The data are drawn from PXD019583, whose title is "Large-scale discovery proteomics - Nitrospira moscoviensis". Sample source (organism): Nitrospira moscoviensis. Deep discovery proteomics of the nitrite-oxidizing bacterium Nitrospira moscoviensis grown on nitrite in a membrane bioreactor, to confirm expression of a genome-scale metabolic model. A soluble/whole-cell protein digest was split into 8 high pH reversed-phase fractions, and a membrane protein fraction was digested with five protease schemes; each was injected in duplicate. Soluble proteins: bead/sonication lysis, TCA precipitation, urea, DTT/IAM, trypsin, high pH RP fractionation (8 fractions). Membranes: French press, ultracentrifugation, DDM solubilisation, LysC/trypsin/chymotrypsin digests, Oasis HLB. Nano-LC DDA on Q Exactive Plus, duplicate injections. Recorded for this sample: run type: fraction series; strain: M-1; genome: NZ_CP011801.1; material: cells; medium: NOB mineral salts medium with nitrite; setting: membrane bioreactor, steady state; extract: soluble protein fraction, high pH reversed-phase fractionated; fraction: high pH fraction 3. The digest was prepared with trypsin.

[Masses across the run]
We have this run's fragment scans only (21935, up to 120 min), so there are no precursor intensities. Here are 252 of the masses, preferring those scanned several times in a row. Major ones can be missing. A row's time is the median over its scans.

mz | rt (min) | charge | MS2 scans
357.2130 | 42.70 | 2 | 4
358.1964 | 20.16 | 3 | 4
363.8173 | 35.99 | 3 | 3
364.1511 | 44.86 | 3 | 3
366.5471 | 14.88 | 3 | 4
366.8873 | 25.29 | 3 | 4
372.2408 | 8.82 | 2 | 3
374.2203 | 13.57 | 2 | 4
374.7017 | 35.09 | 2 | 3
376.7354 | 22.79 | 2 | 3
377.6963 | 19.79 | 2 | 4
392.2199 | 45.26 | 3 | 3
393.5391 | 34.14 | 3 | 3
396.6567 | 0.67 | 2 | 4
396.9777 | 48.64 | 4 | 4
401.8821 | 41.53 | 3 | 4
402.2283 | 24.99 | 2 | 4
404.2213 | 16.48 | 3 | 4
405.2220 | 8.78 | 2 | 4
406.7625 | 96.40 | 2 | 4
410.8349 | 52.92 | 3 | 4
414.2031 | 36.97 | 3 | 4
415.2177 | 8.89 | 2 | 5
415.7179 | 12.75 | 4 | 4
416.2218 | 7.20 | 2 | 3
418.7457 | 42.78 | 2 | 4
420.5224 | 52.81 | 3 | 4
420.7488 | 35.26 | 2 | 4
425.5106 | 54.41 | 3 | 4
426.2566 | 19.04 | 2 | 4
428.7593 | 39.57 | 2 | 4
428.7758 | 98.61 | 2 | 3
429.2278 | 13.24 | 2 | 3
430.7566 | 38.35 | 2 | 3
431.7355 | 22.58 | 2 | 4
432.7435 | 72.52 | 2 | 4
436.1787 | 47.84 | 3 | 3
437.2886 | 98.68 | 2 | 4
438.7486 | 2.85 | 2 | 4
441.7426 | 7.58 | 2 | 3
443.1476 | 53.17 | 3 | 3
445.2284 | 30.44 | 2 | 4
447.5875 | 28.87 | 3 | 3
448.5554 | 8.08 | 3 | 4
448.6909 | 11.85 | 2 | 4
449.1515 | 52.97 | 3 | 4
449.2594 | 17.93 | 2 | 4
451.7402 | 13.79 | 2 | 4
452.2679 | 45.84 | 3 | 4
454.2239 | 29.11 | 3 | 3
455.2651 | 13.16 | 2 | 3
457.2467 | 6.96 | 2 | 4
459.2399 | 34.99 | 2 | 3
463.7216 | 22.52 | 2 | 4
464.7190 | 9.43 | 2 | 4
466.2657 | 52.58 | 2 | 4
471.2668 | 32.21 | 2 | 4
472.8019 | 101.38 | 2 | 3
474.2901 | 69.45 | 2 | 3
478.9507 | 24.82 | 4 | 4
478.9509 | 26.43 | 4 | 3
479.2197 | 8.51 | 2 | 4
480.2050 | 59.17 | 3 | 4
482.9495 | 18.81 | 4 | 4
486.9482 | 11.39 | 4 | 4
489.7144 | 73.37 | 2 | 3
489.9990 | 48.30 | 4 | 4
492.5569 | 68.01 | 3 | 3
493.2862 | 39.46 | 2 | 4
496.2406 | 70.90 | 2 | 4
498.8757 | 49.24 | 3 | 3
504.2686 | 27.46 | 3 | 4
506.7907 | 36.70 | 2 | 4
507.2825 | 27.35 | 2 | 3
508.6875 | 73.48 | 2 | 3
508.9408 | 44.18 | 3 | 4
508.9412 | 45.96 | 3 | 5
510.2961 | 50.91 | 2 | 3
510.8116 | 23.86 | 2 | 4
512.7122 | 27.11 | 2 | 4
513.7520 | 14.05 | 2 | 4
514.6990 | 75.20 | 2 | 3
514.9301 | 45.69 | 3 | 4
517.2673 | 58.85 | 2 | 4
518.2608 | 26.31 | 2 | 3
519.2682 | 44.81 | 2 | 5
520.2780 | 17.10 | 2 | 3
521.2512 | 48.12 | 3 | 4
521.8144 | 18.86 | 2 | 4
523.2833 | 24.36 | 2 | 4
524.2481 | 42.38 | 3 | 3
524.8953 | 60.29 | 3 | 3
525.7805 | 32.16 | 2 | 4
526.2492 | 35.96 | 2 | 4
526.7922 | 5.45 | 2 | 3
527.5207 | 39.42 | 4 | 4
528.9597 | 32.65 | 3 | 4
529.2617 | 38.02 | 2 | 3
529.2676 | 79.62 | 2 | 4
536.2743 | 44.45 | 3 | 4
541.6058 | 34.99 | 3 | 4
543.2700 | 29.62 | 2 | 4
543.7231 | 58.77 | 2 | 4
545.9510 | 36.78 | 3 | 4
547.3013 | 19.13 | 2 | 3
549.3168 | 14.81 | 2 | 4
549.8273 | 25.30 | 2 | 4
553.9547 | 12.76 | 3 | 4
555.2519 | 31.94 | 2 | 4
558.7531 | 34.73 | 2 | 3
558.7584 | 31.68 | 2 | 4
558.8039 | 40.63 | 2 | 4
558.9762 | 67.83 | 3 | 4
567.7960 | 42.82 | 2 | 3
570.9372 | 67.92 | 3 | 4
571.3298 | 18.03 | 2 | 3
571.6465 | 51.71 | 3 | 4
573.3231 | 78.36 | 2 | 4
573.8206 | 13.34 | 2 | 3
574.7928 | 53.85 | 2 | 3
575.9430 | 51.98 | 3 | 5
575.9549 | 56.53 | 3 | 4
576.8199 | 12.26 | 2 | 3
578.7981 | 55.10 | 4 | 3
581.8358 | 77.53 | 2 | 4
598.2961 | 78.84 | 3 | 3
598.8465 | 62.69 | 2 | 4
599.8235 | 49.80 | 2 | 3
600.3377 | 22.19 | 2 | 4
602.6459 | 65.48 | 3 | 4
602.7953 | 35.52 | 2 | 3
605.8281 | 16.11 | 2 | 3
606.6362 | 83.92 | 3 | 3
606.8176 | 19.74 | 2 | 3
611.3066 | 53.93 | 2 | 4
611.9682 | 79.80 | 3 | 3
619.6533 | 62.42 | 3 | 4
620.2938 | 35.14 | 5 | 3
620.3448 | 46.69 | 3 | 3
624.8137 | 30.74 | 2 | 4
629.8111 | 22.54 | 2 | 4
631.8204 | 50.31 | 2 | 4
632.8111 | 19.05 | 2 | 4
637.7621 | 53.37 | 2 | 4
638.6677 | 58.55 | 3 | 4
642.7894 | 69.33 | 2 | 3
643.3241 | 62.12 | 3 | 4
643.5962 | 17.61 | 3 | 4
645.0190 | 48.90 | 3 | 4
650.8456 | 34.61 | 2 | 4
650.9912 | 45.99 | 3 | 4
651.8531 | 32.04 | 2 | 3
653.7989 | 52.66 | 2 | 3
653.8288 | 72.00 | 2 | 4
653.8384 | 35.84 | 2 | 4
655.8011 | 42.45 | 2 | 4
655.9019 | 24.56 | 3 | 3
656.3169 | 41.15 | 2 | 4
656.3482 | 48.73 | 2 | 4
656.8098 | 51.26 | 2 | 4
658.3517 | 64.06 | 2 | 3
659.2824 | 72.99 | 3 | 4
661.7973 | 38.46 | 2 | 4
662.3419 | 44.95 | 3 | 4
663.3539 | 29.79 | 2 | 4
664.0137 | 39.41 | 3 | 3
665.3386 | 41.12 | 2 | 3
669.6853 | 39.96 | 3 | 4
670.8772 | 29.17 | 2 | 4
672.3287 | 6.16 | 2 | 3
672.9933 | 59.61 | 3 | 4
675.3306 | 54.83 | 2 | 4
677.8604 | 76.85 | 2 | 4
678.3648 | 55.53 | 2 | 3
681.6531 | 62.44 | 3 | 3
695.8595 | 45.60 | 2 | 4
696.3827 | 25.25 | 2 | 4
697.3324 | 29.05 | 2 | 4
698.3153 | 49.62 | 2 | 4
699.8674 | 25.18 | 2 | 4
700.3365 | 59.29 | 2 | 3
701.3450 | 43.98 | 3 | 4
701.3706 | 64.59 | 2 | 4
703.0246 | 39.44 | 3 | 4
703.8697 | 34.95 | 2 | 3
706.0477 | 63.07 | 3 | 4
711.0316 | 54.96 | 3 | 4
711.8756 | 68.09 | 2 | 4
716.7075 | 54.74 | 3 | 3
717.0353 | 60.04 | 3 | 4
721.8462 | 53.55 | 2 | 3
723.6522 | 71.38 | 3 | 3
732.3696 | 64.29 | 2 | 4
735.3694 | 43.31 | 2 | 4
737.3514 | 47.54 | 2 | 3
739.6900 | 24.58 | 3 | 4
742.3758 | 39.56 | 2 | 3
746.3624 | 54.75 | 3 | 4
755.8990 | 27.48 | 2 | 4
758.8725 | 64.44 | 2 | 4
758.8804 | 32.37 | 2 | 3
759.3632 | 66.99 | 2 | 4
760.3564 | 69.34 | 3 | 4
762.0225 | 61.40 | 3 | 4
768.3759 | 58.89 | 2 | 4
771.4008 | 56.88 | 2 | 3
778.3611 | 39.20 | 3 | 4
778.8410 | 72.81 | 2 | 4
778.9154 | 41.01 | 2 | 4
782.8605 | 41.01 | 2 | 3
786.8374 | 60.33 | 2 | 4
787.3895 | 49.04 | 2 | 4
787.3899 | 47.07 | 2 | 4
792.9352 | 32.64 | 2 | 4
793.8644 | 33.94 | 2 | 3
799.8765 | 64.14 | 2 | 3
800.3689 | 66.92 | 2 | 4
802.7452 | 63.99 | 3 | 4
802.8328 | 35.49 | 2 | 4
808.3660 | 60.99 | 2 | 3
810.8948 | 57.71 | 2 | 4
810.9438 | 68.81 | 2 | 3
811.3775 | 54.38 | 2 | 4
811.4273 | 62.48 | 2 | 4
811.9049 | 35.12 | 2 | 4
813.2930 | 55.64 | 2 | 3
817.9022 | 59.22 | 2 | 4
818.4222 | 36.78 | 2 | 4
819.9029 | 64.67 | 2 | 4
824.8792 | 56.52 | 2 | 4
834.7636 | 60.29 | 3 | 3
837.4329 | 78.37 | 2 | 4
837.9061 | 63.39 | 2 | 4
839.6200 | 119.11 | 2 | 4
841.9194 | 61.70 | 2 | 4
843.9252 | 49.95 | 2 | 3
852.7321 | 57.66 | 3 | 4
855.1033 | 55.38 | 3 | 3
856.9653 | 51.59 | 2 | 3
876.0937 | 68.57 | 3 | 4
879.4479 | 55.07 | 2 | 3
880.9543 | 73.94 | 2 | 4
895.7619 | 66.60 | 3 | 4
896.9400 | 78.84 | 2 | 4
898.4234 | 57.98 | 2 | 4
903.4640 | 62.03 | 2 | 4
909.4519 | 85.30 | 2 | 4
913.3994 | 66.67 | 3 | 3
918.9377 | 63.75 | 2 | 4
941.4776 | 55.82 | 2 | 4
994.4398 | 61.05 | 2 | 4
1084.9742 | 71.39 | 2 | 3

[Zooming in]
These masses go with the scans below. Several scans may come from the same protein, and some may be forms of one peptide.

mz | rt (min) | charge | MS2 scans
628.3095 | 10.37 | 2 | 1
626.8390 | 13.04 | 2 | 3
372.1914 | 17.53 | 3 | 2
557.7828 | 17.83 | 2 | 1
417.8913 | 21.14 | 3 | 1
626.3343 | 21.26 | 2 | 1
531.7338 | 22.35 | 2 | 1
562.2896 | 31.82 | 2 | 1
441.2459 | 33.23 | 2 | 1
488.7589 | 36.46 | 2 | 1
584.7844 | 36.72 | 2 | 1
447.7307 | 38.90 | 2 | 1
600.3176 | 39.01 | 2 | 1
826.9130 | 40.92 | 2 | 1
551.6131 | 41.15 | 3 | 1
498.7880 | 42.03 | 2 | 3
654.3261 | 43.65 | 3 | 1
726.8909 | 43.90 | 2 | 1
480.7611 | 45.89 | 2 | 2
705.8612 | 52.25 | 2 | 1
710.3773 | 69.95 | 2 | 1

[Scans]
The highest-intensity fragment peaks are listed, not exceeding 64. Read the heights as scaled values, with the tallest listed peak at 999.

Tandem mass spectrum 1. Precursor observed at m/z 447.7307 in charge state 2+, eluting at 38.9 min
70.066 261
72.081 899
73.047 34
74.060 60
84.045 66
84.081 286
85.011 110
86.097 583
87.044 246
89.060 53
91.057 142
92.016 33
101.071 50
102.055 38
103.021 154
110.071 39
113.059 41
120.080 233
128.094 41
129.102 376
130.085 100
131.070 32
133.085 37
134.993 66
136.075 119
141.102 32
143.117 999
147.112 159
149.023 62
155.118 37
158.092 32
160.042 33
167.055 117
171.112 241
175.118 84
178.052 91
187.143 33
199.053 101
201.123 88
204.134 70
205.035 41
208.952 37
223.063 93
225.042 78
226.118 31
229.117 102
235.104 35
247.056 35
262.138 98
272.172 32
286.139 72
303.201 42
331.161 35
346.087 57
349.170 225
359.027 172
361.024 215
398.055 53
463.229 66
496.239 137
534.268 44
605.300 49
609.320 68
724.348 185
Leading candidate: AVDLFSDK
Est. probability: 99%
Source protein: Membrane-bound lytic murein transglycosylase C (mltC, A0A0K2GB66)
Ion assignments:
70.066 261 ?
72.081 899 Imm-V
73.047 34 ?
74.060 60 ?
84.045 66 ?
84.081 286 Imm-K-NH3
85.011 110 ?
86.097 583 Imm-L/I
87.044 246 ?
89.060 53 ?
91.057 142 ?
92.016 33 ?
101.071 50 ?
102.055 38 ?
103.021 154 ?
110.071 39 ?
113.059 41 ?
120.080 233 Imm-F
128.094 41 ?
129.102 376 y_1-H2O
130.085 100 y_1-NH3
131.070 32 ?
133.085 37 ?
134.993 66 ?
136.075 119 ?
141.102 32 ?
143.117 999 a_2
147.112 159 y_1
149.023 62 ?
155.118 37 ?
158.092 32 ?
160.042 33 ?
167.055 117 ?
171.112 241 b_2
175.118 84 ?
178.052 91 ?
187.143 33 ?
199.053 101 ?
201.123 88 internal DL-CO
204.134 70 ?
205.035 41 ?
208.952 37 ?
223.063 93 ?
225.042 78 ?
226.118 31 ?
229.117 102 internal DL
235.104 35 internal FS
247.056 35 ?
262.138 98 y_2
272.172 32 ?
286.139 72 b_3
303.201 42 ?
331.161 35 y_3-H2O
346.087 57 ?
349.170 225 y_3
359.027 172 ?
361.024 215 ?
398.055 53 ?
463.229 66 ?
496.239 137 y_4
534.268 44 ?
605.300 49 ?
609.320 68 y_5
724.348 185 y_6

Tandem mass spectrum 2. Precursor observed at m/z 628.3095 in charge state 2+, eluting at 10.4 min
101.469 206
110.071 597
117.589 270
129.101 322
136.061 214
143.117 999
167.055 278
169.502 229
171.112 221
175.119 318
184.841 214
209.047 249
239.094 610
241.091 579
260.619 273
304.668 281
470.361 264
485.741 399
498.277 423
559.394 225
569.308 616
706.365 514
Leading candidate: AVDTYHAHVSR
Est. probability: 99%
Source protein: Putative FMN reductase (NITMOv2_0588, A0A0K2G843)
Ion assignments:
101.469 206 ?
110.071 597 Imm-H
117.589 270 ?
129.101 322 ?
136.061 214 ?
143.117 999 a_2
167.055 278 ?
169.502 229 ?
171.112 221 b_2
175.119 318 y_1
184.841 214 ?
209.047 249 ?
239.094 610 ?
241.091 579 ?
260.619 273 ?
304.668 281 ?
470.361 264 ?
485.741 399 y_8(2+)
498.277 423 y_4
559.394 225 ?
569.308 616 y_5
706.365 514 y_6

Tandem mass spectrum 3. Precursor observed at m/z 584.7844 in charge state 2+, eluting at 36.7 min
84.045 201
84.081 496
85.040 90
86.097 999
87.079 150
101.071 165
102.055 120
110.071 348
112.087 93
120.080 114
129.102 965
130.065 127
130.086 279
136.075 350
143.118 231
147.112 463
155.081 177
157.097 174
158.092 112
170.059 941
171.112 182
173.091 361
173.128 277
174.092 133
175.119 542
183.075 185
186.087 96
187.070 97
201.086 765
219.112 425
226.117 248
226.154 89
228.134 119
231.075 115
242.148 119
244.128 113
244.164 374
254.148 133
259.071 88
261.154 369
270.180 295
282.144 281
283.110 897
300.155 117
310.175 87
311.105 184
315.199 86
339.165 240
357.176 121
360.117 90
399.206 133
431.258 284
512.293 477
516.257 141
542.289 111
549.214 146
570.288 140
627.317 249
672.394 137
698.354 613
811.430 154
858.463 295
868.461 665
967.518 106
Leading candidate: M[+15.9949]YGELQGLNK
Est. probability: 99%
Source protein: 2,3-bisphosphoglycerate-dependent phosphoglycerate mutase (gpmA, A0A0K2G771)
Ion assignments:
84.045 201 Imm-E-H2O
84.081 496 Imm-K-NH3
85.040 90 ?
86.097 999 Imm-L/I
87.079 150 ?
101.071 165 Imm-Q
102.055 120 Imm-E
110.071 348 ?
112.087 93 ?
120.080 114 ?
129.102 965 y_1-H2O
130.065 127 ?
130.086 279 y_1-NH3
136.075 350 Imm-Y
143.118 231 ?
147.112 463 y_1
155.081 177 ?
157.097 174 ?
158.092 112 ?
170.059 941 ?
171.112 182 ?
173.091 361 ?
173.128 277 ?
174.092 133 ?
175.119 542 ?
183.075 185 ?
186.087 96 ?
187.070 97 ?
201.086 765 ?
219.112 425 ?
226.117 248 ?
226.154 89 ?
228.134 119 ?
231.075 115 ?
242.148 119 ?
244.128 113 y_2-NH3
244.164 374 ?
254.148 133 ?
259.071 88 ?
261.154 369 y_2
270.180 295 ?
282.144 281 ?
283.110 897 a_2
300.155 117 ?
310.175 87 ?
311.105 184 b_2
315.199 86 ?
339.165 240 ?
357.176 121 ?
360.117 90 ?
399.206 133 ?
431.258 284 y_4
512.293 477 ?
516.257 141 ?
542.289 111 y_5-NH3
549.214 146 ?
570.288 140 ?
627.317 249 ?
672.394 137 y_6
698.354 613 ?
811.430 154 ?
858.463 295 y_8
868.461 665 ?
967.518 106 ?
Apparently also in the isolation window: EAVGLADLSHR, charge 2, m/z 584.31; its peaks: 175.119 is y_1; 201.086 is b_2; 300.155 is b_3; 357.176 is b_4; 399.206 is y_3; 512.293 is y_4; 627.317 is y_5; 698.354 is y_6; 868.461 is y_8

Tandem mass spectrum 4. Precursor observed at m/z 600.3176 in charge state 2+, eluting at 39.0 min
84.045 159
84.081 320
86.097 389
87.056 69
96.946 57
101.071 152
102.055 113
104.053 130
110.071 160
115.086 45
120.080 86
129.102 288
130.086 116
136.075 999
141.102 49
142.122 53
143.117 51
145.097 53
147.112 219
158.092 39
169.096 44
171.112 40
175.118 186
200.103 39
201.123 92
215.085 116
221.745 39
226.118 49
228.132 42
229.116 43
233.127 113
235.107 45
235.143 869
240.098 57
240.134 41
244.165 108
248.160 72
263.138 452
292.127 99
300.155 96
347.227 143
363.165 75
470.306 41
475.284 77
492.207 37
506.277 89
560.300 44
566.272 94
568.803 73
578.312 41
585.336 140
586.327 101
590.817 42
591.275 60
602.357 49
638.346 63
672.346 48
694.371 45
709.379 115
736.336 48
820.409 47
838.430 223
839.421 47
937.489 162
Leading candidate: VYVEAYQVTK
Est. probability: 99%
Source protein: DUF255 domain-containing protein (NITMOv2_2100, A0A0K2GD45)
Ion assignments:
84.045 159 Imm-E-H2O
84.081 320 Imm-K-NH3
86.097 389 ?
87.056 69 ?
96.946 57 ?
101.071 152 Imm-Q
102.055 113 Imm-E
104.053 130 ?
110.071 160 ?
115.086 45 ?
120.080 86 ?
129.102 288 y_1-H2O
130.086 116 y_1-NH3
136.075 999 Imm-Y
141.102 49 ?
142.122 53 ?
143.117 51 ?
145.097 53 ?
147.112 219 y_1
158.092 39 ?
169.096 44 ?
171.112 40 ?
175.118 186 ?
200.103 39 ?
201.123 92 internal VT
215.085 116 ?
221.745 39 ?
226.118 49 ?
228.132 42 internal QV
229.116 43 internal VE
233.127 113 ?
235.107 45 internal AY
235.143 869 a_2
240.098 57 ?
240.134 41 ?
244.165 108 ?
248.160 72 y_2
263.138 452 b_2
292.127 99 internal YQ
300.155 96 internal VEA
347.227 143 y_3
363.165 75 internal AYQ
470.306 41 ?
475.284 77 y_4
492.207 37 internal EAYQ
506.277 89 ?
560.300 44 ?
566.272 94 ?
568.803 73 ?
578.312 41 ?
585.336 140 ?
586.327 101 ?
590.817 42 ?
591.275 60 ?
602.357 49 ?
638.346 63 y_5
672.346 48 ?
694.371 45 ?
709.379 115 y_6
736.336 48 ?
820.409 47 y_7-H2O
838.430 223 y_7
839.421 47 ?
937.489 162 y_8

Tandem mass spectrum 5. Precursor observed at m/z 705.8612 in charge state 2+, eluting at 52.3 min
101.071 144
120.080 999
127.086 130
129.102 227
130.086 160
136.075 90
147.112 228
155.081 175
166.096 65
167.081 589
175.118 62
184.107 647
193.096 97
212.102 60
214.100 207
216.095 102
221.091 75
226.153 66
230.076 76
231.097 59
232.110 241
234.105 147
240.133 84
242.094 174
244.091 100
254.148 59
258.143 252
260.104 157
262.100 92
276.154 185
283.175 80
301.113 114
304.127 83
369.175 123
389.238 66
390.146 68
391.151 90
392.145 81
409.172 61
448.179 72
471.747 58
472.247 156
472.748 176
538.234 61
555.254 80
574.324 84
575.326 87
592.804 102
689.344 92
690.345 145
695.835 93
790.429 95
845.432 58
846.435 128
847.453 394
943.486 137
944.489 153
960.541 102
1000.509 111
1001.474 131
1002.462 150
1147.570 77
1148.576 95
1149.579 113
Leading candidate: GYTELGGTGLTVSR
Est. probability: 90%
Source protein: DUF255 domain-containing protein (NITMOv2_2100, A0A0K2GD45)
Ion assignments:
101.071 144 ?
120.080 999 ?
127.086 130 ?
129.102 227 ?
130.086 160 ?
136.075 90 Imm-Y
147.112 228 ?
155.081 175 ?
166.096 65 ?
167.081 589 ?
175.118 62 y_1
184.107 647 ?
193.096 97 a_2
212.102 60 ?
214.100 207 ?
216.095 102 ?
221.091 75 b_2
226.153 66 ?
230.076 76 ?
231.097 59 ?
232.110 241 ?
234.105 147 ?
240.133 84 ?
242.094 174 ?
244.091 100 ?
254.148 59 ?
258.143 252 ?
260.104 157 ?
262.100 92 ?
276.154 185 ?
283.175 80 ?
301.113 114 ?
304.127 83 b_3-H2O
369.175 123 ?
389.238 66 ?
390.146 68 ?
391.151 90 ?
392.145 81 ?
409.172 61 ?
448.179 72 ?
471.747 58 ?
472.247 156 ?
472.748 176 ?
538.234 61 ?
555.254 80 ?
574.324 84 ?
575.326 87 ?
592.804 102 ?
689.344 92 ?
690.345 145 ?
695.835 93 ?
790.429 95 y_8
845.432 58 ?
846.435 128 ?
847.453 394 y_9
943.486 137 ?
944.489 153 ?
960.541 102 y_10
1000.509 111 ?
1001.474 131 ?
1002.462 150 ?
1147.570 77 ?
1148.576 95 ?
1149.579 113 b_12

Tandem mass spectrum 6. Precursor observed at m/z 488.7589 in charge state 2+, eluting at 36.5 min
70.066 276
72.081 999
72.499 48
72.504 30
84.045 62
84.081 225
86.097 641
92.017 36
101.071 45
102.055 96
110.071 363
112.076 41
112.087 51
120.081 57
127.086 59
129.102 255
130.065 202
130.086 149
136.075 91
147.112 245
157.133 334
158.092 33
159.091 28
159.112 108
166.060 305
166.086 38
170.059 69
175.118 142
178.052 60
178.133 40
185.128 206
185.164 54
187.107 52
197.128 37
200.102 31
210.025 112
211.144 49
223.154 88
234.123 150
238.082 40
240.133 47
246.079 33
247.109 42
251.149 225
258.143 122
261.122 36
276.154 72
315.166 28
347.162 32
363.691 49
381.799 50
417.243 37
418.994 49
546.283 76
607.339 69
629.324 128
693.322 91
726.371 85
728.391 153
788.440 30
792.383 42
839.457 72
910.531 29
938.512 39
Leading candidate: ALVM[+15.9949]ELER
Est. probability: 99%
Source protein: 2,3-bisphosphoglycerate-dependent phosphoglycerate mutase (gpmA, A0A0K2G771)
Ion assignments:
70.066 276 ?
72.081 999 Imm-V
72.499 48 ?
72.504 30 ?
84.045 62 Imm-E-H2O
84.081 225 ?
86.097 641 Imm-L/I
92.017 36 ?
101.071 45 ?
102.055 96 Imm-E
110.071 363 ?
112.076 41 ?
112.087 51 Imm-R-NH3
120.081 57 ?
127.086 59 ?
129.102 255 ?
130.065 202 ?
130.086 149 ?
136.075 91 ?
147.112 245 ?
157.133 334 a_2
158.092 33 y_1-NH3
159.091 28 ?
159.112 108 ?
166.060 305 ?
166.086 38 ?
170.059 69 ?
175.118 142 y_1
178.052 60 ?
178.133 40 ?
185.128 206 b_2
185.164 54 ?
187.107 52 ?
197.128 37 ?
200.102 31 ?
210.025 112 ?
211.144 49 ?
223.154 88 ?
234.123 150 ?
238.082 40 ?
240.133 47 ?
246.079 33 ?
247.109 42 ?
251.149 225 ?
258.143 122 ?
261.122 36 ?
276.154 72 ?
315.166 28 y_5-CH4SO(2+)
347.162 32 y_5(2+)
363.691 49 ?
381.799 50 ?
417.243 37 y_3
418.994 49 ?
546.283 76 y_4
607.339 69 ?
629.324 128 y_5-CH4SO
693.322 91 y_5
726.371 85 ?
728.391 153 y_6-CH4SO
788.440 30 ?
792.383 42 y_6
839.457 72 ?
910.531 29 ?
938.512 39 ?

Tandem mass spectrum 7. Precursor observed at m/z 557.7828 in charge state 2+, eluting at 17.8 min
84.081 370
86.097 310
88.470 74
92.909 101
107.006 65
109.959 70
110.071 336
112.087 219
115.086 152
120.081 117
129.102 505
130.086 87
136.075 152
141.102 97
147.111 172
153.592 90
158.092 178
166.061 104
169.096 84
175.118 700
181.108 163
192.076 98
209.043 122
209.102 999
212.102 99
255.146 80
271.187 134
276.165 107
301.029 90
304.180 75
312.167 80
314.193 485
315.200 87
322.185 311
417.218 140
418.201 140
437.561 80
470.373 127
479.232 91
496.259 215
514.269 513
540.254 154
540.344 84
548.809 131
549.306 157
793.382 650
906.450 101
Leading candidate: AHLPYQETR
Est. probability: 60%
Source protein: Membrane-bound lytic murein transglycosylase C (mltC, A0A0K2GB66), if the peptide is right
Ion assignments:
84.081 370 ?
86.097 310 Imm-L/I
88.470 74 ?
92.909 101 ?
107.006 65 ?
109.959 70 ?
110.071 336 Imm-H
112.087 219 Imm-R-NH3
115.086 152 ?
120.081 117 ?
129.102 505 ?
130.086 87 ?
136.075 152 Imm-Y
141.102 97 ?
147.111 172 ?
153.592 90 ?
158.092 178 y_1-NH3
166.061 104 ?
169.096 84 ?
175.118 700 y_1
181.108 163 a_2
192.076 98 ?
209.043 122 ?
209.102 999 b_2
212.102 99 ?
255.146 80 ?
271.187 134 ?
276.165 107 y_2
301.029 90 ?
304.180 75 ?
312.167 80 ?
314.193 485 ?
315.200 87 ?
322.185 311 b_3
417.218 140 ?
418.201 140 ?
437.561 80 ?
470.373 127 ?
479.232 91 ?
496.259 215 ?
514.269 513 ?
540.254 154 ?
540.344 84 ?
548.809 131 ?
549.306 157 ?
793.382 650 y_6
906.450 101 ?

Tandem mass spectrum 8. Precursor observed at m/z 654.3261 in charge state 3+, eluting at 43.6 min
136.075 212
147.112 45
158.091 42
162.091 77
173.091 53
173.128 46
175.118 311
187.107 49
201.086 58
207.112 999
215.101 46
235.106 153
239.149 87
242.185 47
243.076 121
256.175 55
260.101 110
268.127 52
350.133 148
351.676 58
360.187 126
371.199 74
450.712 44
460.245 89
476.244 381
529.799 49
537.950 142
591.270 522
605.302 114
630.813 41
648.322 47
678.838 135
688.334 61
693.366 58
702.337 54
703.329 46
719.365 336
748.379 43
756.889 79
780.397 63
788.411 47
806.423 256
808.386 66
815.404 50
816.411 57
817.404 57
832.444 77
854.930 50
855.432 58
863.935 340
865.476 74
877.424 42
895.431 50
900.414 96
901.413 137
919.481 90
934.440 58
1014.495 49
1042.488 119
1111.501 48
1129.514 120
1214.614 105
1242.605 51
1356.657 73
Leading candidate: SFDVRPPGGESLKDTAER
Est. probability: 99%
Source protein: 2,3-bisphosphoglycerate-dependent phosphoglycerate mutase (gpmA, A0A0K2G771)
Ion assignments:
136.075 212 ?
147.112 45 ?
158.091 42 y_1-NH3
162.091 77 ?
173.091 53 internal TA
173.128 46 ?
175.118 311 y_1
187.107 49 internal DV-CO
201.086 58 internal AE
207.112 999 a_2
215.101 46 internal DV
235.106 153 b_2
239.149 87 ?
242.185 47 internal LK
243.076 121 ?
256.175 55 internal VR
260.101 110 ?
268.127 52 ?
350.133 148 b_3
351.676 58 b_6(2+)
360.187 126 y_6(2+)
371.199 74 ?
450.712 44 ?
460.245 89 y_8(2+)
476.244 381 y_4
529.799 49 ?
537.950 142 y_15(3+)
591.270 522 y_5
605.302 114 b_5
630.813 41 ?
648.322 47 parent-H2O(3+)
678.838 135 y_13(2+)
688.334 61 ?
693.366 58 ?
702.337 54 y_6-NH3
703.329 46 ?
719.365 336 y_6
748.379 43 y_14-NH3(2+)
756.889 79 y_14(2+)
780.397 63 ?
788.411 47 ?
806.423 256 y_15(2+)
808.386 66 ?
815.404 50 ?
816.411 57 ?
817.404 57 ?
832.444 77 y_7
854.930 50 y_16-H2O(2+)
855.432 58 y_16-H2O(2+)+i
863.935 340 y_16(2+)
865.476 74 ?
877.424 42 ?
895.431 50 b_9-H2O
900.414 96 ?
901.413 137 ?
919.481 90 y_8
934.440 58 ?
1014.495 49 a_10
1042.488 119 b_10
1111.501 48 b_11-H2O
1129.514 120 b_11
1214.614 105 a_12
1242.605 51 b_12
1356.657 73 y_13

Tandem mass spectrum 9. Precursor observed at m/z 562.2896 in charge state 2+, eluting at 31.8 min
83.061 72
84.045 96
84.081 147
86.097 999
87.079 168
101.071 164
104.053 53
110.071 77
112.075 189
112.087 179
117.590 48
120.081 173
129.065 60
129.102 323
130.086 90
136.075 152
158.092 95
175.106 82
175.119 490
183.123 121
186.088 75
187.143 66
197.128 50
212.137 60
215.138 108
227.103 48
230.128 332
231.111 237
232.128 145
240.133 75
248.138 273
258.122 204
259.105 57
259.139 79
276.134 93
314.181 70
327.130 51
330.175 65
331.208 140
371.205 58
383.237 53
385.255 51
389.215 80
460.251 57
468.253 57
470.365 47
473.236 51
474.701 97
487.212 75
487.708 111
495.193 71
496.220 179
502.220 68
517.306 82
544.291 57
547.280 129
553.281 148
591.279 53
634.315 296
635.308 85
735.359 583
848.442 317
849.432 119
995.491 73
Leading candidate: QFITSSEGVR
Est. probability: 99%
Source protein: Membrane-bound lytic murein transglycosylase C (mltC, A0A0K2GB66)
Ion assignments:
83.061 72 ?
84.045 96 Imm-E-H2O
84.081 147 ?
86.097 999 Imm-L/I
87.079 168 ?
101.071 164 a_1
104.053 53 ?
110.071 77 ?
112.075 189 ?
112.087 179 Imm-R-NH3
117.590 48 ?
120.081 173 Imm-F
129.065 60 ?
129.102 323 ?
130.086 90 ?
136.075 152 ?
158.092 95 y_1-NH3
175.106 82 ?
175.119 490 y_1
183.123 121 ?
186.088 75 ?
187.143 66 internal IT-CO
197.128 50 internal IT-H2O
212.137 60 ?
215.138 108 internal IT
227.103 48 ?
230.128 332 ?
231.111 237 ?
232.128 145 ?
240.133 75 ?
248.138 273 a_2
258.122 204 b_2-H2O
259.105 57 b_2-NH3
259.139 79 ?
276.134 93 b_2
314.181 70 y_3-NH3
327.130 51 ?
330.175 65 ?
331.208 140 y_3
371.205 58 b_3-H2O
383.237 53 ?
385.255 51 ?
389.215 80 b_3
460.251 57 y_4
468.253 57 ?
470.365 47 ?
473.236 51 b_4-NH3
474.701 97 ?
487.212 75 ?
487.708 111 ?
495.193 71 ?
496.220 179 ?
502.220 68 ?
517.306 82 ?
544.291 57 ?
547.280 129 y_5
553.281 148 parent-H2O(2+)
591.279 53 ?
634.315 296 y_6
635.308 85 ?
735.359 583 y_7
848.442 317 y_8
849.432 119 ?
995.491 73 ?

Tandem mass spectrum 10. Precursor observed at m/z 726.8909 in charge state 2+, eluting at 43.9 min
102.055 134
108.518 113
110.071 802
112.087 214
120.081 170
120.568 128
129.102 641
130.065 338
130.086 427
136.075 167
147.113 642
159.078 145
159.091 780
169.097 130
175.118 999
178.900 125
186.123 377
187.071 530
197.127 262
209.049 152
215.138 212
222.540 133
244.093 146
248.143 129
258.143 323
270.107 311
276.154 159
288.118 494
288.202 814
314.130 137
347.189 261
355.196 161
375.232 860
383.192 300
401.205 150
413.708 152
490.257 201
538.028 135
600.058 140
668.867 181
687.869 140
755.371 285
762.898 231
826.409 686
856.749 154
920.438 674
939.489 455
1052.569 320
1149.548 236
Leading candidate: GETILIAAHGN[+0.9840]SLR
Est. probability: 99%
Source protein: 2,3-bisphosphoglycerate-dependent phosphoglycerate mutase (gpmA, A0A0K2G771)
Ion assignments:
102.055 134 Imm-E
108.518 113 ?
110.071 802 Imm-H
112.087 214 Imm-R-NH3
120.081 170 ?
120.568 128 ?
129.102 641 ?
130.065 338 ?
130.086 427 ?
136.075 167 ?
147.113 642 ?
159.078 145 a_2
159.091 780 ?
169.097 130 ?
175.118 999 y_1
178.900 125 ?
186.123 377 ?
187.071 530 b_2
197.127 262 internal TI-H2O
209.049 152 ?
215.138 212 internal TI
222.540 133 ?
244.093 146 ?
248.143 129 ?
258.143 323 ?
270.107 311 b_3-H2O
276.154 159 ?
288.118 494 b_3
288.202 814 y_2
314.130 137 ?
347.189 261 ?
355.196 161 ?
375.232 860 y_3
383.192 300 b_4-H2O
401.205 150 b_4
413.708 152 y_8(2+)
490.257 201 y_4
538.028 135 ?
600.058 140 ?
668.867 181 ?
687.869 140 ?
755.371 285 y_7
762.898 231 ?
826.409 686 y_8
856.749 154 ?
920.438 674 ?
939.489 455 y_9
1052.569 320 y_10
1149.548 236 ?

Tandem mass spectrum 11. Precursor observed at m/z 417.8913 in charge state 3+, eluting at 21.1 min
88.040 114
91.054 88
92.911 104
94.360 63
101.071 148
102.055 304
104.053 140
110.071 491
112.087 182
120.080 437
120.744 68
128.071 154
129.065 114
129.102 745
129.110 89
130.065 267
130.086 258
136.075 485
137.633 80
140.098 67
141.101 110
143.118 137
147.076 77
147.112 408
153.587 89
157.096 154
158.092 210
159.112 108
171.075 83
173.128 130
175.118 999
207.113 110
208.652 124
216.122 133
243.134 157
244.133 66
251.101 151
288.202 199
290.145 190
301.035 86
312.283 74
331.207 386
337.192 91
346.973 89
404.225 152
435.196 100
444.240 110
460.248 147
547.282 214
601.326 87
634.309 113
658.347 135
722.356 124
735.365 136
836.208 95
Relative to scan 9, the neutral mass is about 128.09 Da heavier. The peaks in common include scan 9's y_1, y_3, y_4, y_5, y_6 and y_7. Shifted by that mass: scan 9's b_2 to 404.225 (b_3 here).
Leading candidate: KQFITSSEGVR
Est. probability: 99%
Source protein: Membrane-bound lytic murein transglycosylase C (mltC, A0A0K2GB66)
Ion assignments:
88.040 114 ?
91.054 88 ?
92.911 104 ?
94.360 63 ?
101.071 148 Imm-Q
102.055 304 Imm-E
104.053 140 ?
110.071 491 ?
112.087 182 Imm-R-NH3
120.080 437 b_2-H2O(2+)
120.744 68 ?
128.071 154 ?
129.065 114 ?
129.102 745 ?
129.110 89 ?
130.065 267 ?
130.086 258 ?
136.075 485 ?
137.633 80 ?
140.098 67 ?
141.101 110 ?
143.118 137 ?
147.076 77 ?
147.112 408 ?
153.587 89 ?
157.096 154 ?
158.092 210 y_1-NH3
159.112 108 ?
171.075 83 ?
173.128 130 ?
175.118 999 y_1
207.113 110 ?
208.652 124 ?
216.122 133 ?
243.134 157 ?
244.133 66 ?
251.101 151 ?
288.202 199 ?
290.145 190 ?
301.035 86 ?
312.283 74 ?
331.207 386 y_3
337.192 91 ?
346.973 89 ?
404.225 152 b_3
435.196 100 ?
444.240 110 ?
460.248 147 y_4
547.282 214 y_5
601.326 87 b_5-NH3
634.309 113 y_6
658.347 135 ?
722.356 124 ?
735.365 136 y_7
836.208 95 ?

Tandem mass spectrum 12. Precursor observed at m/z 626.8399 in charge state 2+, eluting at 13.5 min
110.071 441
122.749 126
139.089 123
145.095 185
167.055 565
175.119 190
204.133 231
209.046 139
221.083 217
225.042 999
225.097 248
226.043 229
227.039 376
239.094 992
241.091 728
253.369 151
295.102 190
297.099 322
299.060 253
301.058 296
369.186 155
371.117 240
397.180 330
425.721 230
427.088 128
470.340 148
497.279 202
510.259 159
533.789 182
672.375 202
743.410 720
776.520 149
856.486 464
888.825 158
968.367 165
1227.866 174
Leading candidate: TASHIAQGQIAR
Est. probability: 90%
Source protein: Protein TolQ (tolQ, A0A0K2GHI7)
Ion assignments:
110.071 441 Imm-H
122.749 126 ?
139.089 123 ?
145.095 185 a_2
167.055 565 ?
175.119 190 y_1
204.133 231 ?
209.046 139 ?
221.083 217 ?
225.042 999 ?
225.097 248 ?
226.043 229 ?
227.039 376 ?
239.094 992 ?
241.091 728 ?
253.369 151 ?
295.102 190 ?
297.099 322 ?
299.060 253 ?
301.058 296 ?
369.186 155 a_4
371.117 240 ?
397.180 330 b_4
425.721 230 ?
427.088 128 ?
470.340 148 ?
497.279 202 y_9(2+)
510.259 159 b_5
533.789 182 ?
672.375 202 y_6
743.410 720 y_7
776.520 149 ?
856.486 464 y_8
888.825 158 ?
968.367 165 ?
1227.866 174 ?

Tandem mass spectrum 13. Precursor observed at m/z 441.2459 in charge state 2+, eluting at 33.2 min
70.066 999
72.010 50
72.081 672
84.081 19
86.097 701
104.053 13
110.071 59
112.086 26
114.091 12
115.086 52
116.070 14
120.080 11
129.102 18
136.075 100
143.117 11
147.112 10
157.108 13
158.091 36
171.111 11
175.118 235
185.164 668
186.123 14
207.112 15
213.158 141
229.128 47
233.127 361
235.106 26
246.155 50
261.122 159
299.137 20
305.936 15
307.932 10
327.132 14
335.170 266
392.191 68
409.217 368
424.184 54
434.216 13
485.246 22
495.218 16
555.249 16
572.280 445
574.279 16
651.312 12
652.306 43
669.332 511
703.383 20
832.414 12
Leading candidate: VLPYYAR
Est. probability: 99%
Source protein: 2,3-bisphosphoglycerate-dependent phosphoglycerate mutase (gpmA, A0A0K2G771)
Ion assignments:
70.066 999 Imm-P
72.010 50 ?
72.081 672 Imm-V
84.081 19 ?
86.097 701 Imm-L/I
104.053 13 ?
110.071 59 ?
112.086 26 Imm-R-NH3
114.091 12 ?
115.086 52 ?
116.070 14 ?
120.080 11 ?
129.102 18 ?
136.075 100 Imm-Y
143.117 11 ?
147.112 10 ?
157.108 13 y_1-H2O
158.091 36 y_1-NH3
171.111 11 ?
175.118 235 y_1
185.164 668 a_2
186.123 14 ?
207.112 15 internal YA-CO
213.158 141 b_2
229.128 47 y_2-NH3
233.127 361 internal PY-CO
235.106 26 internal YA
246.155 50 y_2
261.122 159 internal PY
299.137 20 internal YY-CO
305.936 15 ?
307.932 10 ?
327.132 14 internal YY
335.170 266 y_5(2+)
392.191 68 y_3-NH3
409.217 368 y_3
424.184 54 internal PYY
434.216 13 ?
485.246 22 ?
495.218 16 internal PYYA
555.249 16 y_4-NH3
572.280 445 y_4
574.279 16 ?
651.312 12 ?
652.306 43 y_5-NH3
669.332 511 y_5
703.383 20 ?
832.414 12 ?

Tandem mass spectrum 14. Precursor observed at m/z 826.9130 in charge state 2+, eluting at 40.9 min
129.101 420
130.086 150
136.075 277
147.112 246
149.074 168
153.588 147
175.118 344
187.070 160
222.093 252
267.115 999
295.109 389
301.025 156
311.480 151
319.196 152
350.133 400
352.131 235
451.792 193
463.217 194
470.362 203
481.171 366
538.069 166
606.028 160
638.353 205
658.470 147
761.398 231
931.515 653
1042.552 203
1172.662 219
Leading candidate: MYGELQGLNKAETAK
Est. probability: 99%
Source protein: 2,3-bisphosphoglycerate-dependent phosphoglycerate mutase (gpmA, A0A0K2G771)
Ion assignments:
129.101 420 y_1-H2O
130.086 150 y_1-NH3
136.075 277 Imm-Y
147.112 246 y_1
149.074 168 ?
153.588 147 ?
175.118 344 ?
187.070 160 internal GE
222.093 252 ?
267.115 999 a_2
295.109 389 b_2
301.025 156 ?
311.480 151 ?
319.196 152 y_3
350.133 400 internal YGE
352.131 235 b_3
451.792 193 ?
463.217 194 internal YGEL
470.362 203 ?
481.171 366 b_4
538.069 166 ?
606.028 160 ?
638.353 205 ?
658.470 147 ?
761.398 231 y_14(2+)
931.515 653 y_9
1042.552 203 y_10-NH3
1172.662 219 y_11

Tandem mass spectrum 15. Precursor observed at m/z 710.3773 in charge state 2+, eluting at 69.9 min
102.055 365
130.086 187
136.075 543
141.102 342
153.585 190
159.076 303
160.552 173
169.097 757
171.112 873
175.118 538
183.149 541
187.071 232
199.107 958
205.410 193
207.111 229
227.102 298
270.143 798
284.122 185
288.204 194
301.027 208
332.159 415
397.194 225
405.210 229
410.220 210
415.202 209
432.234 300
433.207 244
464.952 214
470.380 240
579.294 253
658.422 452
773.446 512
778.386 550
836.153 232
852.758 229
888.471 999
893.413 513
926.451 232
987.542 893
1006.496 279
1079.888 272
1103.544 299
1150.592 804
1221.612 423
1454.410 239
Leading candidate: TPAYVDDSLAVLR
Est. probability: 99%
Source protein: DUF255 domain-containing protein (NITMOv2_2100, A0A0K2GD45)
Ion assignments:
102.055 365 ?
130.086 187 ?
136.075 543 Imm-Y
141.102 342 internal PA-CO
153.585 190 ?
159.076 303 ?
160.552 173 ?
169.097 757 internal PA
171.112 873 a_2
175.118 538 y_1
183.149 541 ?
187.071 232 ?
199.107 958 b_2
205.410 193 ?
207.111 229 ?
227.102 298 ?
270.143 798 b_3
284.122 185 ?
288.204 194 y_2
301.027 208 ?
332.159 415 internal PAY
397.194 225 ?
405.210 229 a_4
410.220 210 ?
415.202 209 b_4-H2O
432.234 300 ?
433.207 244 b_4
464.952 214 ?
470.380 240 ?
579.294 253 ?
658.422 452 y_6
773.446 512 y_7
778.386 550 ?
836.153 232 ?
852.758 229 ?
888.471 999 y_8
893.413 513 ?
926.451 232 ?
987.542 893 y_9
1006.496 279 ?
1079.888 272 ?
1103.544 299 ?
1150.592 804 y_10
1221.612 423 ?
1454.410 239 ?

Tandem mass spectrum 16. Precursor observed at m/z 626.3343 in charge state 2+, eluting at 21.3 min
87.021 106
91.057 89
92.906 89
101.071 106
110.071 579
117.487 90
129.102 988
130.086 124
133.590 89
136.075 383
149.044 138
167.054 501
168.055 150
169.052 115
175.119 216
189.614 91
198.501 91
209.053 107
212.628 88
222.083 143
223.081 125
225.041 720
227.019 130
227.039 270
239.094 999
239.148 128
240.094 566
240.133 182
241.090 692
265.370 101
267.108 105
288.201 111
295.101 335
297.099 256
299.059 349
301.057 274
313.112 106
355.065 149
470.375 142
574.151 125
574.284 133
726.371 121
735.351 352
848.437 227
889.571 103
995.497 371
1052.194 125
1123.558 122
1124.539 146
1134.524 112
Against scan 9, the neutral mass is about 128.09 Da heavier. Recurring here: scan 9's y_1, y_7 and y_8.
Leading candidate: KQFITSSEGVR
Est. probability: 90%
Source protein: Membrane-bound lytic murein transglycosylase C (mltC, A0A0K2GB66)
Ion assignments:
87.021 106 ?
91.057 89 ?
92.906 89 ?
101.071 106 Imm-Q
110.071 579 ?
117.487 90 ?
129.102 988 ?
130.086 124 ?
133.590 89 ?
136.075 383 ?
149.044 138 ?
167.054 501 ?
168.055 150 ?
169.052 115 ?
175.119 216 y_1
189.614 91 ?
198.501 91 ?
209.053 107 ?
212.628 88 ?
222.083 143 ?
223.081 125 ?
225.041 720 ?
227.019 130 ?
227.039 270 ?
239.094 999 ?
239.148 128 b_2-H2O
240.094 566 ?
240.133 182 b_2-NH3
241.090 692 ?
265.370 101 ?
267.108 105 ?
288.201 111 ?
295.101 335 ?
297.099 256 ?
299.059 349 ?
301.057 274 ?
313.112 106 ?
355.065 149 ?
470.375 142 ?
574.151 125 ?
574.284 133 ?
726.371 121 ?
735.351 352 y_7
848.437 227 y_8
889.571 103 ?
995.497 371 y_9
1052.194 125 ?
1123.558 122 y_10
1124.539 146 ?
1134.524 112 ?

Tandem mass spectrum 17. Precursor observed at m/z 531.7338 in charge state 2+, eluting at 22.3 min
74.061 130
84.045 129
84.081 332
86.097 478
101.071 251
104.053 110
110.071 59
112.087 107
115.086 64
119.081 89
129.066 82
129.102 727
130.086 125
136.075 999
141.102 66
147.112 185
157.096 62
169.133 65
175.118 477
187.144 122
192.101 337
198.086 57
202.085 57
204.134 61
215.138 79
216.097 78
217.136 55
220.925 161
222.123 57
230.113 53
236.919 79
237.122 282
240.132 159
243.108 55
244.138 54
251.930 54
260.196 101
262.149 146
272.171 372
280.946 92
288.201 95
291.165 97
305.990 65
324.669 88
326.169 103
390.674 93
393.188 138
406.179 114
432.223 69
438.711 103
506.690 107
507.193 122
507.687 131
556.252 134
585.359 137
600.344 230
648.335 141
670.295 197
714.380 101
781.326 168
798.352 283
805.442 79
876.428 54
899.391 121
Leading candidate: YTQNYMSR
Est. probability: 99%
Source protein: Membrane-bound lytic murein transglycosylase C (mltC, A0A0K2GB66)
Ion assignments:
74.061 130 Imm-T
84.045 129 Imm-Q-NH3
84.081 332 ?
86.097 478 ?
101.071 251 Imm-Q
104.053 110 Imm-M
110.071 59 ?
112.087 107 Imm-R-NH3
115.086 64 ?
119.081 89 ?
129.066 82 ?
129.102 727 ?
130.086 125 ?
136.075 999 Imm-Y
141.102 66 ?
147.112 185 ?
157.096 62 ?
169.133 65 ?
175.118 477 y_1
187.144 122 ?
192.101 337 ?
198.086 57 ?
202.085 57 ?
204.134 61 ?
215.138 79 ?
216.097 78 ?
217.136 55 ?
220.925 161 ?
222.123 57 ?
230.113 53 ?
236.919 79 ?
237.122 282 a_2
240.132 159 ?
243.108 55 ?
244.138 54 y_2-H2O
251.930 54 ?
260.196 101 ?
262.149 146 y_2
272.171 372 ?
280.946 92 ?
288.201 95 ?
291.165 97 ?
305.990 65 ?
324.669 88 ?
326.169 103 ?
390.674 93 y_6-H2O(2+)
393.188 138 y_3
406.179 114 ?
432.223 69 ?
438.711 103 ?
506.690 107 ?
507.193 122 ?
507.687 131 ?
556.252 134 y_4
585.359 137 ?
600.344 230 ?
648.335 141 ?
670.295 197 y_5
714.380 101 ?
781.326 168 y_6-NH3
798.352 283 y_6
805.442 79 ?
876.428 54 ?
899.391 121 y_7

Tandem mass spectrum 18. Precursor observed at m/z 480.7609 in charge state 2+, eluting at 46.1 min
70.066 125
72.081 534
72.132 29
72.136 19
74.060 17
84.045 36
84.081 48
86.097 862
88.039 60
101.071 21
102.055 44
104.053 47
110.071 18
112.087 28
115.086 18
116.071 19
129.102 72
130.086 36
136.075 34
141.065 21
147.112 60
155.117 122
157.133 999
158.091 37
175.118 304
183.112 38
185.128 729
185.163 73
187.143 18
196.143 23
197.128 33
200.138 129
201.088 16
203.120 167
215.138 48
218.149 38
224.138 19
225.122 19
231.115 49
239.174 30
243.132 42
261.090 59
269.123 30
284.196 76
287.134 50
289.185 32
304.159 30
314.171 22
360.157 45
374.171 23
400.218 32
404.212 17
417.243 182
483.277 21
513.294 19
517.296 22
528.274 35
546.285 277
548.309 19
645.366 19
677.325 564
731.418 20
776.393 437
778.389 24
Compared with scan 6, the neutral mass is about 16.00 Da lighter. The peaks in common include that scan's b_2, y_1, y_3 and y_4. Moved by the same mass: scan 6's y_5 to 677.325, y_6 to 776.393.
Leading candidate: ALVMELER
Est. probability: 99%
Source protein: 2,3-bisphosphoglycerate-dependent phosphoglycerate mutase (gpmA, A0A0K2G771)
Ion assignments:
70.066 125 ?
72.081 534 Imm-V
72.132 29 ?
72.136 19 ?
74.060 17 ?
84.045 36 Imm-E-H2O
84.081 48 ?
86.097 862 Imm-L/I
88.039 60 ?
101.071 21 ?
102.055 44 Imm-E
104.053 47 Imm-M
110.071 18 ?
112.087 28 Imm-R-NH3
115.086 18 ?
116.071 19 ?
129.102 72 ?
130.086 36 ?
136.075 34 ?
141.065 21 ?
147.112 60 ?
155.117 122 ?
157.133 999 a_2
158.091 37 y_1-NH3
175.118 304 y_1
183.112 38 ?
185.128 729 b_2
185.163 73 ?
187.143 18 ?
196.143 23 ?
197.128 33 ?
200.138 129 ?
201.088 16 ?
203.120 167 internal VM-CO
215.138 48 internal EL-CO
218.149 38 ?
224.138 19 ?
225.122 19 internal EL-H2O
231.115 49 internal VM
239.174 30 ?
243.132 42 internal EL
261.090 59 internal ME
269.123 30 ?
284.196 76 b_3
287.134 50 y_2-NH3
289.185 32 ?
304.159 30 y_2
314.171 22 ?
360.157 45 internal VME
374.171 23 internal MEL
400.218 32 y_3-NH3
404.212 17 ?
417.243 182 y_3
483.277 21 ?
513.294 19 ?
517.296 22 ?
528.274 35 y_4-H2O
546.285 277 y_4
548.309 19 ?
645.366 19 ?
677.325 564 y_5
731.418 20 ?
776.393 437 y_6
778.389 24 ?

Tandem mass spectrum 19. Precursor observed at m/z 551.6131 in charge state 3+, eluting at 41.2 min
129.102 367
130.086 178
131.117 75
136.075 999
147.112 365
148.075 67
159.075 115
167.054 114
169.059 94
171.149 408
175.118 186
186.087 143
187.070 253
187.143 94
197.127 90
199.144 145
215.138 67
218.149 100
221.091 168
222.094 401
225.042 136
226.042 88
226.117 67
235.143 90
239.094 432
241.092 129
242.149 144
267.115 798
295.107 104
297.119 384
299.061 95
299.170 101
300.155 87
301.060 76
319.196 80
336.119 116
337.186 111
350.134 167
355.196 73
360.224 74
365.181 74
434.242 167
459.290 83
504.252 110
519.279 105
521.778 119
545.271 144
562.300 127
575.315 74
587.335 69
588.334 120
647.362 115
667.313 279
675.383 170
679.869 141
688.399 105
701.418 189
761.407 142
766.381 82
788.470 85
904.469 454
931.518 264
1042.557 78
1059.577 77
The same neutral mass as scan 14, at another charge and at about the same time. The peaks in common include scan 14's b_2, y_1, y_3 and y_9.
Leading candidate: MYGELQGLNKAETAK
Est. probability: 99%
Source protein: 2,3-bisphosphoglycerate-dependent phosphoglycerate mutase (gpmA, A0A0K2G771)
Ion assignments:
129.102 367 y_1-H2O
130.086 178 y_1-NH3
131.117 75 ?
136.075 999 Imm-Y
147.112 365 y_1
148.075 67 ?
159.075 115 ?
167.054 114 ?
169.059 94 ?
171.149 408 ?
175.118 186 ?
186.087 143 ?
187.070 253 ?
187.143 94 ?
197.127 90 ?
199.144 145 ?
215.138 67 ?
218.149 100 y_2
221.091 168 ?
222.094 401 ?
225.042 136 ?
226.042 88 ?
226.117 67 ?
235.143 90 ?
239.094 432 ?
241.092 129 ?
242.149 144 ?
267.115 798 a_2
295.107 104 b_2
297.119 384 ?
299.061 95 ?
299.170 101 internal LQG
300.155 87 internal GEL
301.060 76 ?
319.196 80 y_3
336.119 116 ?
337.186 111 ?
350.134 167 internal YGE
355.196 73 ?
360.224 74 ?
365.181 74 ?
434.242 167 ?
459.290 83 ?
504.252 110 ?
519.279 105 y_5
521.778 119 y_10-NH3(2+)
545.271 144 ?
562.300 127 ?
575.315 74 ?
587.335 69 ?
588.334 120 ?
647.362 115 y_6
667.313 279 ?
675.383 170 ?
679.869 141 y_13(2+)
688.399 105 ?
701.418 189 ?
761.407 142 y_7
766.381 82 ?
788.470 85 ?
904.469 454 ?
931.518 264 y_9
1042.557 78 y_10-NH3
1059.577 77 y_10
Apparently also in the isolation window: EGQLIQGMVK, charge 2, m/z 551.80; its peaks: 187.070 is b_2; 434.242 is y_4; 562.300 is y_5; 675.383 is y_6; 788.470 is y_7

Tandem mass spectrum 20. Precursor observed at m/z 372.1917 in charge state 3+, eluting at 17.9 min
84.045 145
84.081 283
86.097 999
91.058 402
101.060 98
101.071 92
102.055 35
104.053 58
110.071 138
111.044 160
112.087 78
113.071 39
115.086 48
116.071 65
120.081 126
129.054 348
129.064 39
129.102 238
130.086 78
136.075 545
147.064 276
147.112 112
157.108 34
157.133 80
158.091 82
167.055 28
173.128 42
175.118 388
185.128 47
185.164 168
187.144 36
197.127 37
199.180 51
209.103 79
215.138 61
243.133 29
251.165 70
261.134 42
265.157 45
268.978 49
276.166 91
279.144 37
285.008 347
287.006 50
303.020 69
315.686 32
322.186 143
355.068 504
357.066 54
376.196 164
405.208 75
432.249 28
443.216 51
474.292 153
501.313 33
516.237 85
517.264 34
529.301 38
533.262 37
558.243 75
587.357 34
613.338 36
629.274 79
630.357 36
Leading candidate: AHLPYQETR
Est. probability: 85%
Source protein: Membrane-bound lytic murein transglycosylase C (mltC, A0A0K2GB66)
Ion assignments:
84.045 145 Imm-E-H2O
84.081 283 ?
86.097 999 Imm-L/I
91.058 402 ?
101.060 98 ?
101.071 92 Imm-Q
102.055 35 Imm-E
104.053 58 ?
110.071 138 Imm-H
111.044 160 ?
112.087 78 Imm-R-NH3
113.071 39 ?
115.086 48 ?
116.071 65 ?
120.081 126 ?
129.054 348 ?
129.064 39 ?
129.102 238 ?
130.086 78 ?
136.075 545 Imm-Y
147.064 276 ?
147.112 112 ?
157.108 34 y_1-H2O
157.133 80 ?
158.091 82 y_1-NH3
167.055 28 ?
173.128 42 ?
175.118 388 y_1
185.128 47 ?
185.164 168 ?
187.144 36 ?
197.127 37 ?
199.180 51 ?
209.103 79 b_2
215.138 61 ?
243.133 29 ?
251.165 70 ?
261.134 42 ?
265.157 45 ?
268.978 49 ?
276.166 91 y_2
279.144 37 ?
285.008 347 ?
287.006 50 ?
303.020 69 ?
315.686 32 ?
322.186 143 b_3
355.068 504 ?
357.066 54 ?
376.196 164 ?
405.208 75 y_3
432.249 28 ?
443.216 51 ?
474.292 153 ?
501.313 33 ?
516.237 85 y_4-NH3
517.264 34 ?
529.301 38 ?
533.262 37 y_4
558.243 75 ?
587.357 34 ?
613.338 36 ?
629.274 79 ?
630.357 36 ?

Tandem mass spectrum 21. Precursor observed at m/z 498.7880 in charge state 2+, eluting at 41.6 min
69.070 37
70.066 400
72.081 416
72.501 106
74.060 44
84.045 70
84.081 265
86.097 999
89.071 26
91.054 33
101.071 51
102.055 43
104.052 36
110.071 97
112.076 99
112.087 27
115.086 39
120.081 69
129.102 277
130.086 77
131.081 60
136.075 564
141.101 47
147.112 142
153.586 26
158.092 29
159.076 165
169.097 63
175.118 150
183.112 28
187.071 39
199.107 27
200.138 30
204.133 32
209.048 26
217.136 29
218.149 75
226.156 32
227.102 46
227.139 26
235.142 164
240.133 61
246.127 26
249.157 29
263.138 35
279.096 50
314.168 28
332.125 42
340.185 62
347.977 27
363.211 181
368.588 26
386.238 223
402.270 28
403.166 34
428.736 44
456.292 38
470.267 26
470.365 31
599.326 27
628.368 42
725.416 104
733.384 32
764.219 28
Leading candidate: SALPELPAAK
Est. probability: 99%
Source protein: Aspartyl/glutamyl-tRNA(Asn/Gln) amidotransferase subunit B (gatB, A0A0K2GFU3)
Ion assignments:
69.070 37 ?
70.066 400 Imm-P
72.081 416 ?
72.501 106 ?
74.060 44 ?
84.045 70 Imm-E-H2O
84.081 265 Imm-K-NH3
86.097 999 Imm-L/I
89.071 26 ?
91.054 33 ?
101.071 51 ?
102.055 43 Imm-E
104.052 36 ?
110.071 97 ?
112.076 99 ?
112.087 27 ?
115.086 39 ?
120.081 69 ?
129.102 277 y_1-H2O
130.086 77 y_1-NH3
131.081 60 a_2
136.075 564 ?
141.101 47 ?
147.112 142 y_1
153.586 26 ?
158.092 29 ?
159.076 165 b_2
169.097 63 ?
175.118 150 ?
183.112 28 ?
187.071 39 ?
199.107 27 ?
200.138 30 y_2-H2O
204.133 32 ?
209.048 26 ?
217.136 29 ?
218.149 75 y_2
226.156 32 ?
227.102 46 ?
227.139 26 ?
235.142 164 ?
240.133 61 internal PAA
246.127 26 ?
249.157 29 ?
263.138 35 ?
279.096 50 ?
314.168 28 ?
332.125 42 ?
340.185 62 internal LPE
347.977 27 ?
363.211 181 y_7(2+)
368.588 26 ?
386.238 223 y_4
402.270 28 ?
403.166 34 ?
428.736 44 ?
456.292 38 ?
470.267 26 ?
470.365 31 ?
599.326 27 ?
628.368 42 y_6
725.416 104 y_7
733.384 32 ?
764.219 28 ?

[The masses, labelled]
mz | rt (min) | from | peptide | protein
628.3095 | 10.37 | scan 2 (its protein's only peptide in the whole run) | AVDTYHAHVSR | Putative FMN reductase (A0A0K2G843) (rests on one peptide)
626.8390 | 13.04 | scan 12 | TASHIAQGQIAR | tolQ
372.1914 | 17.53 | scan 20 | AHLPYQETR | mltC
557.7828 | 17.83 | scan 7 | AHLPYQETR (uncertain) | mltC, if the peptide is right
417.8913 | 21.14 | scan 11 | KQFITSSEGVR | mltC
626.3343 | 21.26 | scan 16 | KQFITSSEGVR | mltC
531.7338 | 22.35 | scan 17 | YTQNYMSR | mltC
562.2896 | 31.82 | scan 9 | QFITSSEGVR | mltC
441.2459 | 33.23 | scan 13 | VLPYYAR | gpmA
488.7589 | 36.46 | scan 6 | ALVM[+15.9949]ELER | gpmA
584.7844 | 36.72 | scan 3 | M[+15.9949]YGELQGLNK | gpmA
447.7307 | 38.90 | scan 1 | AVDLFSDK | mltC
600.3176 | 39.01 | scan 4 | VYVEAYQVTK | DUF255 domain-containing protein (A0A0K2GD45)
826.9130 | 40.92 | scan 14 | MYGELQGLNKAETAK | gpmA
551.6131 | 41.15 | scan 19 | MYGELQGLNKAETAK | gpmA
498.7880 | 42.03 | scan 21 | SALPELPAAK | gatB
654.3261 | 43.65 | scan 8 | SFDVRPPGGESLKDTAER | gpmA
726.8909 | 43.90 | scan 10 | GETILIAAHGN[+0.9840]SLR | gpmA
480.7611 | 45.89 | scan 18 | ALVMELER | gpmA
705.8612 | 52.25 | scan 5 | GYTELGGTGLTVSR | DUF255 domain-containing protein (A0A0K2GD45)
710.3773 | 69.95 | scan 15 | TPAYVDDSLAVLR | DUF255 domain-containing protein (A0A0K2GD45)

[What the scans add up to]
- Scans 1, 9, 11, 16, 17 and 20: 5 peptides of Membrane-bound lytic murein transglycosylase C (mltC, A0A0K2GB66). These scans cover residues 108-115, 155-162, 381-389 and 400-410 of its 410 residues. Scan 7 may belong here too.
- Scans 3, 6, 8, 10, 13, 14, 18 and 19: 6 peptides of 2,3-bisphosphoglycerate-dependent phosphoglycerate mutase (gpmA, A0A0K2G771). These scans cover residues 87-101, 114-138 and 147-168 of its 201 residues.
- Scans 4, 5 and 15: 3 peptides of DUF255 domain-containing protein (NITMOv2_2100, A0A0K2GD45). These scans cover residues 283-292, 733-746 and 1192-1204 of its 1224 residues.